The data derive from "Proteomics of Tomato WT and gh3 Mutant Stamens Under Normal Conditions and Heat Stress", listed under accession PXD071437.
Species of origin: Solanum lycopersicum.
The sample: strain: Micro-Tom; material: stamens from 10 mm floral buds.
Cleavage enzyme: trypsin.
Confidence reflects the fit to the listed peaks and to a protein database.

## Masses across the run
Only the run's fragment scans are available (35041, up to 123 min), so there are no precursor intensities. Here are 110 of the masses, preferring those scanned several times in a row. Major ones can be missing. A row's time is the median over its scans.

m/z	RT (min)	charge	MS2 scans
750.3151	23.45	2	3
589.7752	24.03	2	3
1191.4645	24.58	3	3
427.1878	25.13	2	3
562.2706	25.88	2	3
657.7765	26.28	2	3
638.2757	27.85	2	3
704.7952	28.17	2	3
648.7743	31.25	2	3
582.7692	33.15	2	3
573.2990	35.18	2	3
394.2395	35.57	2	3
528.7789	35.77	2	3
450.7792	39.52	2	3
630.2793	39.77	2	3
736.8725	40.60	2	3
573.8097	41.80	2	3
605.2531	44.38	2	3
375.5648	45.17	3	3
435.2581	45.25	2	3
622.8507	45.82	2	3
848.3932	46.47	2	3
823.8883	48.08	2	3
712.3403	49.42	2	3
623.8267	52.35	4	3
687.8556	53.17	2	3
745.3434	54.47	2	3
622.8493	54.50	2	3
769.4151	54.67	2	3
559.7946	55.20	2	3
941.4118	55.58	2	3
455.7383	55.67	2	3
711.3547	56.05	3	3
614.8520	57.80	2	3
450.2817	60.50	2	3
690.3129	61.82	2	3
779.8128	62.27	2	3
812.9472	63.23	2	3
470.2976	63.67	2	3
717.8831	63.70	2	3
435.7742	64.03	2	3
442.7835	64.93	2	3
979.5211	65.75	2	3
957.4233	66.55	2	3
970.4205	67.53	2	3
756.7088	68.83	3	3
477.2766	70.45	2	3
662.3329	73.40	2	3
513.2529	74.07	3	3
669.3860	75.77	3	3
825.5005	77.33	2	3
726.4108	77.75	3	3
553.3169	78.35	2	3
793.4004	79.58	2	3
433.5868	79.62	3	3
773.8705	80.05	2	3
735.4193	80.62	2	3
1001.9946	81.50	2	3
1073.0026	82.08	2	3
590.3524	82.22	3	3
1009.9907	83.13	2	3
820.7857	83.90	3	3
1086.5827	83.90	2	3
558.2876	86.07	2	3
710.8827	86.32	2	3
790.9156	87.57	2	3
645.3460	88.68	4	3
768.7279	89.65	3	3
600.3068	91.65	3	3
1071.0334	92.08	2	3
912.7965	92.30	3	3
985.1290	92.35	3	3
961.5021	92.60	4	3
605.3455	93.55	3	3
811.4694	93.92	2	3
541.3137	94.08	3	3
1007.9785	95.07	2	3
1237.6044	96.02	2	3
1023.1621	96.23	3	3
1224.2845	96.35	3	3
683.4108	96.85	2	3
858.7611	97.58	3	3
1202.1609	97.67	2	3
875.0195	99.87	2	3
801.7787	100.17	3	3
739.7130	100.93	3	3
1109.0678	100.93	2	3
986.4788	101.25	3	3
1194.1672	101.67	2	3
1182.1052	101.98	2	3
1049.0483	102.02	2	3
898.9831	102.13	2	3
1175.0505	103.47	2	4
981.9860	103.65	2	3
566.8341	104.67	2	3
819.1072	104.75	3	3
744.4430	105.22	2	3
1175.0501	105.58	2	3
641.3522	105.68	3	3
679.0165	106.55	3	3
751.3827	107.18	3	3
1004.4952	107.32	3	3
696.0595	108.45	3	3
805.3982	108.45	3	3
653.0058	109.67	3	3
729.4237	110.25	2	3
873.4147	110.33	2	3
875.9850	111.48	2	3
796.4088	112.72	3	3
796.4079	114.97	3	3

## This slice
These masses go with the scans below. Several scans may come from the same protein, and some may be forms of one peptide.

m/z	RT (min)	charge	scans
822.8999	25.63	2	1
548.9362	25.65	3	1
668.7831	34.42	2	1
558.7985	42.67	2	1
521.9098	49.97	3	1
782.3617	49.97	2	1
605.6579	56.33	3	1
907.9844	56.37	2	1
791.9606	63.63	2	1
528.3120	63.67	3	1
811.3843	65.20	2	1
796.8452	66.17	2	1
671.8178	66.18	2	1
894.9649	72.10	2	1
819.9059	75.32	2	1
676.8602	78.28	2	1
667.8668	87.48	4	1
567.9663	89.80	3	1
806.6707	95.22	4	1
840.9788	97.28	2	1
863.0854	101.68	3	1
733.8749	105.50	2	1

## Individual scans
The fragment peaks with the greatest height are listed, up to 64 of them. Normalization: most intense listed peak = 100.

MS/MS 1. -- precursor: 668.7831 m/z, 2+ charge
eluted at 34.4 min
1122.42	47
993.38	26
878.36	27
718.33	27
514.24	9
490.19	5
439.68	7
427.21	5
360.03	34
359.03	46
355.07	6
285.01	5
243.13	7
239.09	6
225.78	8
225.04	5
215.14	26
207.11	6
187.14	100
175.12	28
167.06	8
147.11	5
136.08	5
Identified fragments: 175.12: y1 +R, 427.21: y3 +HD, 514.24: y4 +S, 718.33: y6 +GF, 878.36: y7 +C(+57.02), 439.68: y7++, 993.38: y8 +D, 1122.42: y9 +E, 215.14: b2 +TL, 187.14: a2, 243.13: internal LE
Leading candidate: TLEDC(+57.02)GFSHDR
How sure: 0.99
Protein: Serine decarboxylase (LOC101262912, A0A3Q7G675)

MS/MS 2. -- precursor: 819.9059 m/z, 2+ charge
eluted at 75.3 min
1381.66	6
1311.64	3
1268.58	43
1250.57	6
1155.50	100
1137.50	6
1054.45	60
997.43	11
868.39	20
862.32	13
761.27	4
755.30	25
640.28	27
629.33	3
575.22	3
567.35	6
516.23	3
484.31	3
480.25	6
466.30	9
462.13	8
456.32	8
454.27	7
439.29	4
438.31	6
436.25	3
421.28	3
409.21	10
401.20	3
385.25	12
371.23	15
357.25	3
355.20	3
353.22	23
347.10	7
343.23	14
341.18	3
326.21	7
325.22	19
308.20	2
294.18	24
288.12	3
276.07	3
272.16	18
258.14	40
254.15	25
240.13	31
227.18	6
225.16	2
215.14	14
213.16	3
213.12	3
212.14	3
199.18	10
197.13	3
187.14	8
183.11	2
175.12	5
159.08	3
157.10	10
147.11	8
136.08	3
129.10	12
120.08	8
Identified fragments: 147.11: y1 +K, 294.18: y2 +F, 409.21: y3 +D, 480.25: y4 +A, 640.28: y5 +C(+57.02), 755.30: y6 +D, 868.39: y7 +I, 997.43: y8 +E, 1054.45: y9 +G, 1155.50: y10 +T, 1268.58: y11 +L, 1381.66: y12 +L, 157.10: b2 +VG, 258.14: b3 +T, 371.23: b4 +L, 484.31: b5 +L, 1137.50: y10-H2O, 1250.57: y11-H2O, 240.13: b3-H2O, 353.22: b4-H2O, 466.30: b5-H2O, 567.35: b6-H2O, 129.10: a2, 343.23: a4, 456.32: a5, 159.08: internal GT, 187.14: internal TL-CO, 197.13: internal TL-H2O, 199.18: internal LL-CO, 215.14: internal TL, 227.18: internal LL, 254.15: internal GTL-H2O, 272.16: internal GTL, 276.07: internal DC(+57.02), 288.12: internal TGE, 347.10: internal DC(+57.02)A, 385.25: internal GTLL, 401.20: internal LTGE, 462.13: internal DC(+57.02)AD, 120.08: imm F
Leading candidate: VGTLLTGEIDC(+57.02)ADFK
How sure: 0.99
Protein: Serine decarboxylase (LOC101262912, A0A3Q7G675)

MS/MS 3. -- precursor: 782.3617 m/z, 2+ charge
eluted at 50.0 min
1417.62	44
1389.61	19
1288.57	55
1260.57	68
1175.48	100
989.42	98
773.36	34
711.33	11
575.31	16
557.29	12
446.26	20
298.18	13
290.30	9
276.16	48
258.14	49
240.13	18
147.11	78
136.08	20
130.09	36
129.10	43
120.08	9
Identified fragments: 147.11: y1 +K, 276.16: y2 +E, 446.26: y4 +GL, 575.31: y5 +E, 711.33: b5, 989.42: b7 +YD, 1175.48: b9 +EG, 1288.57: b10 +L, 1417.62: b11 +E, 129.10: y1-H2O, 130.09: y1-NH3, 258.14: y2-H2O, 557.29: y5-H2O, 1389.61: y11-H2O, 1260.57: a10, 773.36: precursor-H2O++, 136.08: imm Y
Leading candidate: RPMYYYDEGLEK
How sure: 0.99
Protein: Uncharacterized protein (A0A3Q7FMR2)

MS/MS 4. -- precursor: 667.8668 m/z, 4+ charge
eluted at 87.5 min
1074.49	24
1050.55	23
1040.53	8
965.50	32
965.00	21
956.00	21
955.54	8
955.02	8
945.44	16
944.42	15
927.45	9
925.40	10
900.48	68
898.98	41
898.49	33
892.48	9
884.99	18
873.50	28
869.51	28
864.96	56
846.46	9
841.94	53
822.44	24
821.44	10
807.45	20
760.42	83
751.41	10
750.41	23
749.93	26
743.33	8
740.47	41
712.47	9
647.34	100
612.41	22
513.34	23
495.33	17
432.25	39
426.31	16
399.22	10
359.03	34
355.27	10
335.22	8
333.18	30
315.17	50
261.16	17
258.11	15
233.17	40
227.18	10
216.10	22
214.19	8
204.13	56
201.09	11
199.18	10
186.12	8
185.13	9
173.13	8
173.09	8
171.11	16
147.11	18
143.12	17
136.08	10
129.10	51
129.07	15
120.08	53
Identified fragments: no ion series assigned
Leading candidate: not identified

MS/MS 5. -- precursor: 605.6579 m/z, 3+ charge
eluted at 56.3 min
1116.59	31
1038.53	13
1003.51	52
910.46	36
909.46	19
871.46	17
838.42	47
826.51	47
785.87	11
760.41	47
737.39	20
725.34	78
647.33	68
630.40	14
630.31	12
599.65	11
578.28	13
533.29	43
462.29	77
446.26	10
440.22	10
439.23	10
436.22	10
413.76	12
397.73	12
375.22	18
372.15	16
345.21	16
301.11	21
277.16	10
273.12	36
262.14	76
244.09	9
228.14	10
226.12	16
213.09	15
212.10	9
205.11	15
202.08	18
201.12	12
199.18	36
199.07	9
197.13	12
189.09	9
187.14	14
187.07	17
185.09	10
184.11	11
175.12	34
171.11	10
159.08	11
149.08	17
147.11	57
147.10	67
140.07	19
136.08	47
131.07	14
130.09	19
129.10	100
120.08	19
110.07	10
Identified fragments: 147.11: y1 +K, 262.14: y2 +D, 375.22: y3 +I, 446.26: y4 +A, 533.29: y5 +S, 647.33: y6 +N, 760.41: y7 +L, 1003.51: y9 +DQ, 1116.59: y10 +L, 129.10: y1-H2O, 130.09: y1-NH3, 630.31: y6-NH3, 871.46: y8-NH3, 212.10: b2-H2O, 213.09: b2-NH3, 439.23: b4-H2O, 440.22: b4-NH3, 397.73: b7-H2O++, 910.46: b8-NH3, 1038.53: b9-NH3, 599.65: precursor-H2O+++, 273.12: internal NSA
Leading candidate: QTLNNKLDQLNSAIDK
How sure: 0.99
Protein: Uncharacterized protein (A0A3Q7FMR2)

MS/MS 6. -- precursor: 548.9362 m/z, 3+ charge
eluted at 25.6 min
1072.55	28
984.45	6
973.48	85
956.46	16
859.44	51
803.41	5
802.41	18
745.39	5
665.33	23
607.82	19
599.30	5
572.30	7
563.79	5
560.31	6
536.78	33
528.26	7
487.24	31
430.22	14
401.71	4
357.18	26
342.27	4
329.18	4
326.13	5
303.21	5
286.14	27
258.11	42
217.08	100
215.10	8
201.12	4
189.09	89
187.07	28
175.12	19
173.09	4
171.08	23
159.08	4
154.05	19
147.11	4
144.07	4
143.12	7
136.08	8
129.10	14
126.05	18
Identified fragments: 175.12: y1 +R, 303.21: y2 +K, 560.31: y4 +EQ, 745.39: y6 +GQ, 802.41: y7 +G, 401.71: y7++, 859.44: y8 +G, 430.22: y8++, 973.48: y9 +N, 487.24: y9++, 1072.55: y10 +V, 536.78: y10++, 572.30: y11++ +A, 607.82: y12++ +A, 665.33: y13++ +D, 217.08: b2 +SE, 956.46: y9-NH3, 528.26: y10-NH3++, 563.79: y11-NH3++, 599.30: y12-NH3++, 189.09: a2, 159.08: internal DA-CO, 187.07: internal DA, 215.10: internal VD, 258.11: internal QE, 286.14: internal VDA, 357.18: internal VDAA
Leading candidate: SEVDAAVNGGGQEQKR
How sure: 0.99
Protein: Serine decarboxylase (LOC101262912, A0A3Q7G675)

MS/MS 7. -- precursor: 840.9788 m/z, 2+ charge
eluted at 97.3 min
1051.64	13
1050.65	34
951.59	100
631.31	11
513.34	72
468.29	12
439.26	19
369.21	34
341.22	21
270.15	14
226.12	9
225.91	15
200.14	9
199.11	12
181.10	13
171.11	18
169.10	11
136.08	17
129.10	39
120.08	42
Identified fragments: 513.34: y5, 951.59: y9, 1050.65: y10 +V, 631.31: b6, 129.10: y1-H2O, 169.10: internal PA, 171.11: internal AV, 181.10: internal PT-H2O, 199.11: internal PT, 270.15: internal PTA, 369.21: internal PTAV, 439.26: internal VPEL, 120.08: imm F
Leading candidate: FDPTAVVPELVPAVVK
How sure: 0.60
Protein: Serine decarboxylase (LOC101262912, A0A3Q7G675), if the peptide is right

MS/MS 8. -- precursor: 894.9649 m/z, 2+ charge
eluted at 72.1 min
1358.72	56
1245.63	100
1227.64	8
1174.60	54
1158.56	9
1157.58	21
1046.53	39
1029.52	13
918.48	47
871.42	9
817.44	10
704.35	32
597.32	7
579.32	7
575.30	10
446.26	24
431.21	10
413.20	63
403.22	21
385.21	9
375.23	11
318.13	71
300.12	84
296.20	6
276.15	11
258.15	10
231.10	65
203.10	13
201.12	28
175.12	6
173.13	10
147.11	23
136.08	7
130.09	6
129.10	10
Identified fragments: 147.11: y1 +K, 276.15: y2 +E, 375.23: y3 +V, 446.26: y4 +A, 575.30: y5 +E, 704.35: y6 +E, 817.44: y7 +I, 918.48: y8 +T, 1046.53: y9 +Q, 1174.60: y10 +Q, 1245.63: y11 +A, 1358.72: y12 +L, 231.10: b2 +TE, 318.13: b3 +S, 431.21: b4 +I, 129.10: y1-H2O, 130.09: y1-NH3, 258.15: y2-H2O, 1157.58: y10-NH3, 300.12: b3-H2O, 413.20: b4-H2O, 597.32: b6-H2O, 203.10: a2, 403.22: a4, 173.13: internal SI-CO, 201.12: internal SI
Leading candidate: TESILAQQTIEEAVEK
How sure: 0.99
Protein: Major facilitator superfamily (MFS) profile domain-containing protein (A0A3Q7F654)

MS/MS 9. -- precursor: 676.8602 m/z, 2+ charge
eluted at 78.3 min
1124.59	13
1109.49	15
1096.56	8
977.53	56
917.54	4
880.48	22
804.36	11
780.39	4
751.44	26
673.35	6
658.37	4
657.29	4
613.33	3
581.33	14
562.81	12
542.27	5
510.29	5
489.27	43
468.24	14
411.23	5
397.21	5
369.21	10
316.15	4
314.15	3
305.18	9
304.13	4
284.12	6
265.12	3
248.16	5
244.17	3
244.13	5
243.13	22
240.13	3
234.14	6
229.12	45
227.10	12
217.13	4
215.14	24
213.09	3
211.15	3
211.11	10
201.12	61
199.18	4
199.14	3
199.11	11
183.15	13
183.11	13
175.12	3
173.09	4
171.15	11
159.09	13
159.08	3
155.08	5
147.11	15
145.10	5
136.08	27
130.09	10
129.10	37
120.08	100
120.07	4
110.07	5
Identified fragments: 147.11: y1 +K, 234.14: y2 +S, 305.18: y3 +A, 468.24: y4 +Y, 581.33: y5 +L, 751.44: y7 +GI, 880.48: y8 +E, 977.53: y9 +P, 489.27: y9++, 1124.59: y10 +F, 562.81: y10++, 229.12: b2 +EV, 129.10: y1-H2O, 130.09: y1-NH3, 211.11: b2-H2O, 201.12: a2, 159.08: internal AS, 199.11: internal PE-CO, 227.10: internal PE, 284.12: internal PEG, 397.21: internal PEGI, 510.29: internal PEGIL, 673.35: internal PEGILY, 120.08: imm F, 136.08: imm Y
Leading candidate: EVFPEGILYASK
How sure: 0.99
Protein: Serine decarboxylase (LOC101262912, A0A3Q7G675)
Further peaks fit a co-eluting peptide: IETGFFDMYTK, 2+, precursor 676.31. Ions: 243.13: b2, 248.16: y2, 411.23: y3, 542.27: y4, 657.29: y5, 804.36: y6, 1109.49: y9

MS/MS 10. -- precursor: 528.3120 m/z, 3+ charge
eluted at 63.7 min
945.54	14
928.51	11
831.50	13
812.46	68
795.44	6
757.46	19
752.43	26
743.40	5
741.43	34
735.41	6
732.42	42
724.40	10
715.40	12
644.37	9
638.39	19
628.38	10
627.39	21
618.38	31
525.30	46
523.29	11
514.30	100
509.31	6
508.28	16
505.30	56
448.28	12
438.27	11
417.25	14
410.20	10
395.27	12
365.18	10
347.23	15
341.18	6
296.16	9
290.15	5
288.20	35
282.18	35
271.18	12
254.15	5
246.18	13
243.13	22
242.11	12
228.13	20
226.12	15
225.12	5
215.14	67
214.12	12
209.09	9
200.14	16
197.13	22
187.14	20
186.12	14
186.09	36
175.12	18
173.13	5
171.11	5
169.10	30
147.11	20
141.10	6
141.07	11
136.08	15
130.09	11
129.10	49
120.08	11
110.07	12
Identified fragments: 147.11: y1 +K, 246.18: y2 +V, 347.23: y3 +T, 448.28: y4 +T, 505.30: y5 +G, 618.38: y6 +I, 732.42: y7 +N, 831.50: y8 +V, 945.54: y9 +N, 341.18: b3 +DKP, 525.30: b5 +AI, 638.39: b6 +I, 752.43: b7 +N, 129.10: y1-H2O, 130.09: y1-NH3, 715.40: y7-NH3, 928.51: y9-NH3, 226.12: b2-H2O, 508.28: b5-NH3, 254.15: b5-H2O++, 735.41: b7-NH3, 417.25: b8-H2O++, 282.18: internal PAI, 395.27: internal PAII, 509.31: internal PAIIN
Leading candidate: DKPAIINVNIGTTVK
How sure: 0.99
Protein: Serine decarboxylase (LOC101262912, A0A3Q7G675)

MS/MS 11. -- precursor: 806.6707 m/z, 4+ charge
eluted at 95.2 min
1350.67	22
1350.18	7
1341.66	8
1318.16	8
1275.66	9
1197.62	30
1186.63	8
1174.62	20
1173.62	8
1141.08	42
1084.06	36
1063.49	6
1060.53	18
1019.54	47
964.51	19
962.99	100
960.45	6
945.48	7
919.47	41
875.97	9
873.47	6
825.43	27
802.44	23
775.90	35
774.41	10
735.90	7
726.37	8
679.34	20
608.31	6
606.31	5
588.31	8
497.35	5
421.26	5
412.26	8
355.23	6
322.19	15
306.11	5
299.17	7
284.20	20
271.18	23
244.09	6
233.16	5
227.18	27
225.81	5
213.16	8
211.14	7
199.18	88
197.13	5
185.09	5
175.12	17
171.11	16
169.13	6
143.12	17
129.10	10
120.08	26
Identified fragments: 175.12: y1 +R, 421.26: y3 +FV, 679.34: y5 +EE, 588.31: y9++, 726.37: y11++ +FE, 775.90: y12++ +V, 825.43: y13++ +V, 875.97: y14++ +T, 919.47: y15++ +S, 962.99: y16++ +S, 1084.06: y18++ +EL, 1141.08: y19++ +N, 1197.62: y20++ +L, 1350.18: y23++ +SAM(+15.99), 227.18: b2 +LI, 284.20: b3 +G, 355.23: b4 +A, 412.26: b5 +G, 1186.63: b12, 1341.66: y23-NH3++, 199.18: a2, 143.12: internal IG-CO, 171.11: internal IG, 244.09: internal NE, 299.17: internal IGAG, 306.11: internal SAM(+15.99), 120.08: imm F
Leading candidate: LIGAGISAM(+15.99)LNELSSTVVFERPKDEEFVR
How sure: 0.99
Protein: Serine decarboxylase (LOC101262912, A0A3Q7G675)

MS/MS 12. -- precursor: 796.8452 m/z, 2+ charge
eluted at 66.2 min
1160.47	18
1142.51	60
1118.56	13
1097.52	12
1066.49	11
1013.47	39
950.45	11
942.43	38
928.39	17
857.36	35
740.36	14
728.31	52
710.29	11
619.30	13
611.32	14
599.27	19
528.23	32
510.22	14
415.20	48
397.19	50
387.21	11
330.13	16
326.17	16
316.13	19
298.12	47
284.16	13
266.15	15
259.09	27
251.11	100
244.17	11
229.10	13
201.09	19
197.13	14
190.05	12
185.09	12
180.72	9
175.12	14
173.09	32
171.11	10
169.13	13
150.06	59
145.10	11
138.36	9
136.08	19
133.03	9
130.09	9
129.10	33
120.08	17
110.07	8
Identified fragments: 150.06: y1 +M, 251.11: y2 +T, 229.10: b2 +MP, 316.13: b3 +S, 415.20: b4 +V, 611.32: b6 +PV, 740.36: b7 +E, 942.43: b9 +SD, 1013.47: b10 +A, 1142.51: b11 +E, 1160.47: y11-H2O, 298.12: b3-H2O, 397.19: b4-H2O, 387.21: a4, 145.10: internal AT-CO, 169.13: internal VP-CO, 173.09: internal AT, 185.09: internal PS, 197.13: internal VP, 201.09: internal AE, 259.09: internal EE, 266.15: internal PSV-H2O, 284.16: internal PSV, 326.17: internal PVE, 330.13: internal AEE, 528.23: internal PVESD, 599.27: internal PVESDA
Leading candidate: MPSVPVESDAEEATM
How sure: 0.99
Protein: Uncharacterized protein (A0A3Q7FMR2)

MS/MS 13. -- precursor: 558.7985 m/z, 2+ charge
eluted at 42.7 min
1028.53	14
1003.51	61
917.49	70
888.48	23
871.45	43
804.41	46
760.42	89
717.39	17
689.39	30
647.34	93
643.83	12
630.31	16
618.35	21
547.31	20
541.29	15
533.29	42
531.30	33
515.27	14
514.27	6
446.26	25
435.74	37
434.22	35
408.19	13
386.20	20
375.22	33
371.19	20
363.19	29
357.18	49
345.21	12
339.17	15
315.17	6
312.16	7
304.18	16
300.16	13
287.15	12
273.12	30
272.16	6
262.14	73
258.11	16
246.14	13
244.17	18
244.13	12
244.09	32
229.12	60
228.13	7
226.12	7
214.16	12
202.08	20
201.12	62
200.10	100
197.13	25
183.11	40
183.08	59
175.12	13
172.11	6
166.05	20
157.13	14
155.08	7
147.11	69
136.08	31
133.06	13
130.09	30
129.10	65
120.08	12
Against scan 5, the neutral mass is about 698.37 Da lighter. Recurring here: scan 5's y1, y2, y3, y4, y5, y6, y7 and y9.
Identified fragments: 147.11: y1 +K, 262.14: y2 +D, 375.22: y3 +I, 446.26: y4 +A, 533.29: y5 +S, 647.34: y6 +N, 760.42: y7 +L, 888.48: y8 +Q, 1003.51: y9 +D, 229.12: b2 +LD, 357.18: b3 +Q, 129.10: y1-H2O, 130.09: y1-NH3, 244.13: y2-H2O, 630.31: y6-NH3, 315.17: y6-H2O++, 871.45: y8-NH3, 435.74: y8-H2O++, 339.17: b3-H2O, 201.12: a2, 202.08: internal NS, 228.13: internal LN, 244.09: internal DQ, 272.16: internal SAI, 273.12: internal NSA, 300.16: internal AID, 386.20: internal LNSA
Leading candidate: LDQLNSAIDK
How sure: 0.99
Protein: Uncharacterized protein (A0A3Q7FMR2)

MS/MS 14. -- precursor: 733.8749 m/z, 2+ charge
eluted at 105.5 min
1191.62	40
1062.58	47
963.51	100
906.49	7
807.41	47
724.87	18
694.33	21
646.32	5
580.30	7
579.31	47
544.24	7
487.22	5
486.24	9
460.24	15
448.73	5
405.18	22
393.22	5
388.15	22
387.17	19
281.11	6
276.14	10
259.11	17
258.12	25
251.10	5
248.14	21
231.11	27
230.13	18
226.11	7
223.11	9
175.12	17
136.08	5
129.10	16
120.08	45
Identified fragments: 175.12: y1 +R, 393.22: y3 +FA, 579.31: y4 +W, 694.33: y5 +D, 807.41: y6 +L, 906.49: y7 +V, 963.51: y8 +G, 1062.58: y9 +V, 1191.62: y10 +E, 276.14: b2 +QF, 405.18: b3 +E, 258.12: b2-H2O, 259.11: b2-NH3, 387.17: b3-H2O, 388.15: b3-NH3, 486.24: b4-H2O, 487.22: b4-NH3, 544.24: b5-NH3, 248.14: a2, 724.87: precursor-H2O++, 120.08: imm F
Leading candidate: QFEVGVLDWFAR
How sure: 0.99
Protein: Serine decarboxylase (LOC101262912, A0A3Q7G675)

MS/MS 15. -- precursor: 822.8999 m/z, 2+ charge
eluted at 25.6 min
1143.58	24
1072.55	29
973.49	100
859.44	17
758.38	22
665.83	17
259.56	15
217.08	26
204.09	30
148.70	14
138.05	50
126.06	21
Same neutral mass as scan 6, in a different charge state and at about the same time. Shared peaks include scan 6's b2, y8, y9 and y10.
Identified fragments: 859.44: y8, 973.49: y9 +N, 1072.55: y10 +V, 1143.58: y11 +A, 217.08: b2 +SE
Leading candidate: SEVDAAVNGGGQEQKR
How sure: 0.90
Protein: Serine decarboxylase (LOC101262912, A0A3Q7G675)

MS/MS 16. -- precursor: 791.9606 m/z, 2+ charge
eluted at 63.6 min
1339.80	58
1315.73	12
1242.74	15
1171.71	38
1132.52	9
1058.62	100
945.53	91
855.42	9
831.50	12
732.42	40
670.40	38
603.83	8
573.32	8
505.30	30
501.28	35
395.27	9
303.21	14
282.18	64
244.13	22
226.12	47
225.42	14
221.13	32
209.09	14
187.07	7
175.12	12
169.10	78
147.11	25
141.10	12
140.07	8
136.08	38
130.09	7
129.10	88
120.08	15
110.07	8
Same neutral mass as scan 10, in a different charge state and at about the same time. Shared peaks include that scan's y1, y5, y7, y8 and y9.
Identified fragments: 147.11: y1 +K, 505.30: y5, 732.42: y7 +NI, 831.50: y8 +V, 945.53: y9 +N, 1058.62: y10 +I, 1171.71: y11 +I, 1242.74: y12 +A, 1339.80: y13 +P, 670.40: y13++, 244.13: b2 +DK, 129.10: y1-H2O, 130.09: y1-NH3, 226.12: b2-H2O, 141.10: internal PA-CO, 169.10: internal PA, 282.18: internal PAI, 395.27: internal PAII
Leading candidate: DKPAIINVNIGTTVK
How sure: 0.99
Protein: Serine decarboxylase (LOC101262912, A0A3Q7G675)

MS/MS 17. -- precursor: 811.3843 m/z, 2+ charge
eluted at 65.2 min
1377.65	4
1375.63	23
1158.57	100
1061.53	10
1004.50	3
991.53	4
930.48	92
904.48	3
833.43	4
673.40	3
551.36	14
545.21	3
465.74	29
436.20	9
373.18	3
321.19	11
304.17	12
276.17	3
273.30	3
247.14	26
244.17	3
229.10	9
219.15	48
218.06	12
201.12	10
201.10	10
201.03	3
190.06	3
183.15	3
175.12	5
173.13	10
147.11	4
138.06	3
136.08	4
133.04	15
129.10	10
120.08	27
Identified fragments: 175.12: y1 +R, 276.17: y2 +T, 673.40: y6, 833.43: y7 +C(+57.02), 930.48: y8 +P, 465.74: y8++, 1061.53: y9 +M, 1158.57: y10 +P, 1375.63: y12 +GC(+57.02), 247.14: b2 +FV, 304.17: b3 +G, 219.15: a2, 190.06: internal GC(+57.02)-CO, 201.10: internal PM-CO, 218.06: internal GC(+57.02), 229.10: internal PM, 120.08: imm F, 133.04: imm C(cam)
Leading candidate: FVGC(+57.02)PMPC(+57.02)GVQLTR
How sure: 0.99
Protein: Serine decarboxylase (LOC101262912, A0A3Q7G675)

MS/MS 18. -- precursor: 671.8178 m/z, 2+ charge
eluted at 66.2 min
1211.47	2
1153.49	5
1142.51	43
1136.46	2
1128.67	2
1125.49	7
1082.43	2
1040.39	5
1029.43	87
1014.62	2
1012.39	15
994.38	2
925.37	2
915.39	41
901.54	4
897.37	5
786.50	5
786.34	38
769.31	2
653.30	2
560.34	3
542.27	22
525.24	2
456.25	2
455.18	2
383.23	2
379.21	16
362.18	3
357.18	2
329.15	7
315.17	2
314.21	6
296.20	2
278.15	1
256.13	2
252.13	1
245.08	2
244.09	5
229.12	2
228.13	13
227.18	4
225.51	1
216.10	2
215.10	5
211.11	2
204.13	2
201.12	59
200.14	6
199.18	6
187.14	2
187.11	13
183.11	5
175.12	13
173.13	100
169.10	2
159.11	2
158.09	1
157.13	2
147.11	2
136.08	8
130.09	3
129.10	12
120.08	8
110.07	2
Identified fragments: 175.12: y1 +R, 379.21: y3 +GF, 542.27: y4 +Y, 786.34: y6 +DE, 915.39: y7 +E, 1029.43: y8 +N, 1142.51: y9 +L, 201.12: b2 +SL, 314.21: b3 +L, 158.09: y1-NH3, 362.18: y3-NH3, 525.24: y4-NH3, 653.30: y5-H2O, 769.31: y6-NH3, 897.37: y7-H2O, 1012.39: y8-NH3, 1125.49: y9-NH3, 183.11: b2-H2O, 296.20: b3-H2O, 173.13: a2, 199.18: internal LL-CO, 200.14: internal LN-CO, 216.10: internal NE-CO, 227.18: internal LL, 228.13: internal LN, 244.09: internal NE, 245.08: internal ED, 357.18: internal LNE, 120.08: imm F, 136.08: imm Y
Leading candidate: SLLNEDEYGFR
How sure: 0.99
Protein: Uncharacterized protein (A0A3Q7FMR2)

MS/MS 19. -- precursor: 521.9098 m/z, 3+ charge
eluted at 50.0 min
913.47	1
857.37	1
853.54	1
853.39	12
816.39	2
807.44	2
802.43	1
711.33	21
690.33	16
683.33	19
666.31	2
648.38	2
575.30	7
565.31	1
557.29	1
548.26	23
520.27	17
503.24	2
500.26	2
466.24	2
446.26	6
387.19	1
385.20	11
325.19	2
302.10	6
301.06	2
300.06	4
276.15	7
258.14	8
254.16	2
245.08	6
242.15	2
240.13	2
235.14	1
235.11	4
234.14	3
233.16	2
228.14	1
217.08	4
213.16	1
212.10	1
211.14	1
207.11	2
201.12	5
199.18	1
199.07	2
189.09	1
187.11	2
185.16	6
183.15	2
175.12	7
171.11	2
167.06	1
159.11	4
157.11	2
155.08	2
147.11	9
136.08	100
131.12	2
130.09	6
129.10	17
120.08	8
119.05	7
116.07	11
The same neutral mass as scan 3, in a different charge state and at about the same time. Recurring here: scan 3's b5, y1, y2, y4 and y5.
Identified fragments: 147.11: y1 +K, 276.15: y2 +E, 446.26: y4 +GL, 575.30: y5 +E, 690.33: y6 +D, 853.39: y7 +Y, 254.16: b2 +RP, 385.20: b3 +M, 548.26: b4 +Y, 711.33: b5 +Y, 129.10: y1-H2O, 130.09: y1-NH3, 258.14: y2-H2O, 557.29: y5-H2O, 857.37: b6-NH3, 520.27: a4, 683.33: a5, 171.11: internal GL, 217.08: internal DE-CO, 245.08: internal DE, 302.10: internal DEG, 136.08: imm Y
Leading candidate: RPMYYYDEGLEK
How sure: 0.99
Protein: Uncharacterized protein (A0A3Q7FMR2)

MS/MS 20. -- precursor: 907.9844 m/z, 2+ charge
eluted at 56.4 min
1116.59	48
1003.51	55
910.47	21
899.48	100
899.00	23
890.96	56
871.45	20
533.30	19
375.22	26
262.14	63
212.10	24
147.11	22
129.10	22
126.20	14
Same neutral mass as scan 5, in a different charge state and at about the same time. The peaks in common include scan 5's y1, y2, y3, y5, y9 and y10.
Identified fragments: 147.11: y1 +K, 262.14: y2 +D, 375.22: y3 +I, 533.30: y5 +SA, 1003.51: y9, 1116.59: y10 +L, 129.10: y1-H2O, 871.45: y8-NH3, 212.10: b2-H2O, 910.47: b8-NH3, 899.48: precursor-NH3++
Leading candidate: QTLNNKLDQLNSAIDK
How sure: 0.90
Protein: Uncharacterized protein (A0A3Q7FMR2)

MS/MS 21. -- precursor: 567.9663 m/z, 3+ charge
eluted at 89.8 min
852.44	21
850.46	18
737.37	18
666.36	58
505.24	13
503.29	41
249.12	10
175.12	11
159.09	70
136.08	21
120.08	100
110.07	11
Identified fragments: 175.12: y1 +R, 503.29: y4 +TLN, 666.36: y5 +Y, 852.44: y6 +W, 737.37: b7, 110.07: imm H, 120.08: imm F, 136.08: imm Y, 159.09: imm W
Leading candidate: NGHAPLFLWYTLNR
How sure: 0.90
Protein: Serine decarboxylase (LOC101262912, A0A3Q7G675)

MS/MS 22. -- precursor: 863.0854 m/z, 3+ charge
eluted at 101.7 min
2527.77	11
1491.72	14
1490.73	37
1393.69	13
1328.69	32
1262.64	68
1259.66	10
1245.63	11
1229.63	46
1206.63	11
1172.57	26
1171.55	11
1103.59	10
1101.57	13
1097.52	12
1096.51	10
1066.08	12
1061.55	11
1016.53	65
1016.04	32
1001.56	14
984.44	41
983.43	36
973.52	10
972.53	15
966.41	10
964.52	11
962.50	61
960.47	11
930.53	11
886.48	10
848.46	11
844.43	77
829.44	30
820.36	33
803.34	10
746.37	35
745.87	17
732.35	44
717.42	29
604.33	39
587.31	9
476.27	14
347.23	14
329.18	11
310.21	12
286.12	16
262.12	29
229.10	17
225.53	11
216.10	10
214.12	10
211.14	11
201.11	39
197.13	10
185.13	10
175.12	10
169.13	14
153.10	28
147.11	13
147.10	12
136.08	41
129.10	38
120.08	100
Identified fragments: no ion series assigned
Leading candidate: none found

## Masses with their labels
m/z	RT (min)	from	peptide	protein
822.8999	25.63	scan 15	SEVDAAVNGGGQEQKR	Serine decarboxylase (A0A3Q7G675)
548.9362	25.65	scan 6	SEVDAAVNGGGQEQKR	Serine decarboxylase (A0A3Q7G675)
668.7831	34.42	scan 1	TLEDC(+57.02)GFSHDR	Serine decarboxylase (A0A3Q7G675)
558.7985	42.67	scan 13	LDQLNSAIDK	Uncharacterized protein (A0A3Q7FMR2)
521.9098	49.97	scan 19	RPMYYYDEGLEK	Uncharacterized protein (A0A3Q7FMR2)
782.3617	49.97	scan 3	RPMYYYDEGLEK	Uncharacterized protein (A0A3Q7FMR2)
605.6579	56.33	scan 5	QTLNNKLDQLNSAIDK	Uncharacterized protein (A0A3Q7FMR2)
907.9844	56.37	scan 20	QTLNNKLDQLNSAIDK	Uncharacterized protein (A0A3Q7FMR2)
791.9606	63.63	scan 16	DKPAIINVNIGTTVK	Serine decarboxylase (A0A3Q7G675)
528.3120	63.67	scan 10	DKPAIINVNIGTTVK	Serine decarboxylase (A0A3Q7G675)
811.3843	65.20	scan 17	FVGC(+57.02)PMPC(+57.02)GVQLTR	Serine decarboxylase (A0A3Q7G675)
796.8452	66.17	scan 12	MPSVPVESDAEEATM	Uncharacterized protein (A0A3Q7FMR2)
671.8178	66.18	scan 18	SLLNEDEYGFR	Uncharacterized protein (A0A3Q7FMR2)
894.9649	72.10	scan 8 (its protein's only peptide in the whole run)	TESILAQQTIEEAVEK	Major facilitator superfamily (MFS) profile domain-containing protein (A0A3Q7F654) (rests on one peptide)
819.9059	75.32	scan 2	VGTLLTGEIDC(+57.02)ADFK	Serine decarboxylase (A0A3Q7G675)
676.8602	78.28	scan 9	EVFPEGILYASK	Serine decarboxylase (A0A3Q7G675)
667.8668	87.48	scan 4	unlabelled	-
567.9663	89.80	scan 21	NGHAPLFLWYTLNR	Serine decarboxylase (A0A3Q7G675)
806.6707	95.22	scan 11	LIGAGISAM(+15.99)LNELSSTVVFERPKDEEFVR	Serine decarboxylase (A0A3Q7G675)
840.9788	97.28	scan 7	FDPTAVVPELVPAVVK (uncertain)	Serine decarboxylase (A0A3Q7G675), if the peptide is right
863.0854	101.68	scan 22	unlabelled	-
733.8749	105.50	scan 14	QFEVGVLDWFAR	Serine decarboxylase (A0A3Q7G675)

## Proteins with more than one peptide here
- Scans 1, 2, 6, 9, 10, 11, 14, 15, 16, 17 and 21: 9 peptides of Serine decarboxylase (LOC101262912, A0A3Q7G675). These scans cover residues 41-56, 146-157, 187-198, 218-232, 240-254, 266-276, 315-328, 354-367 and 391-419 of its 482 residues. Scan 7 may belong here too.
- Scans 3, 5, 12, 13, 18, 19 and 20: 5 peptides of Uncharacterized protein (A0A3Q7FMR2). These scans cover residues 91-101, 105-116, 119-134 and 145-159 of its 159 residues.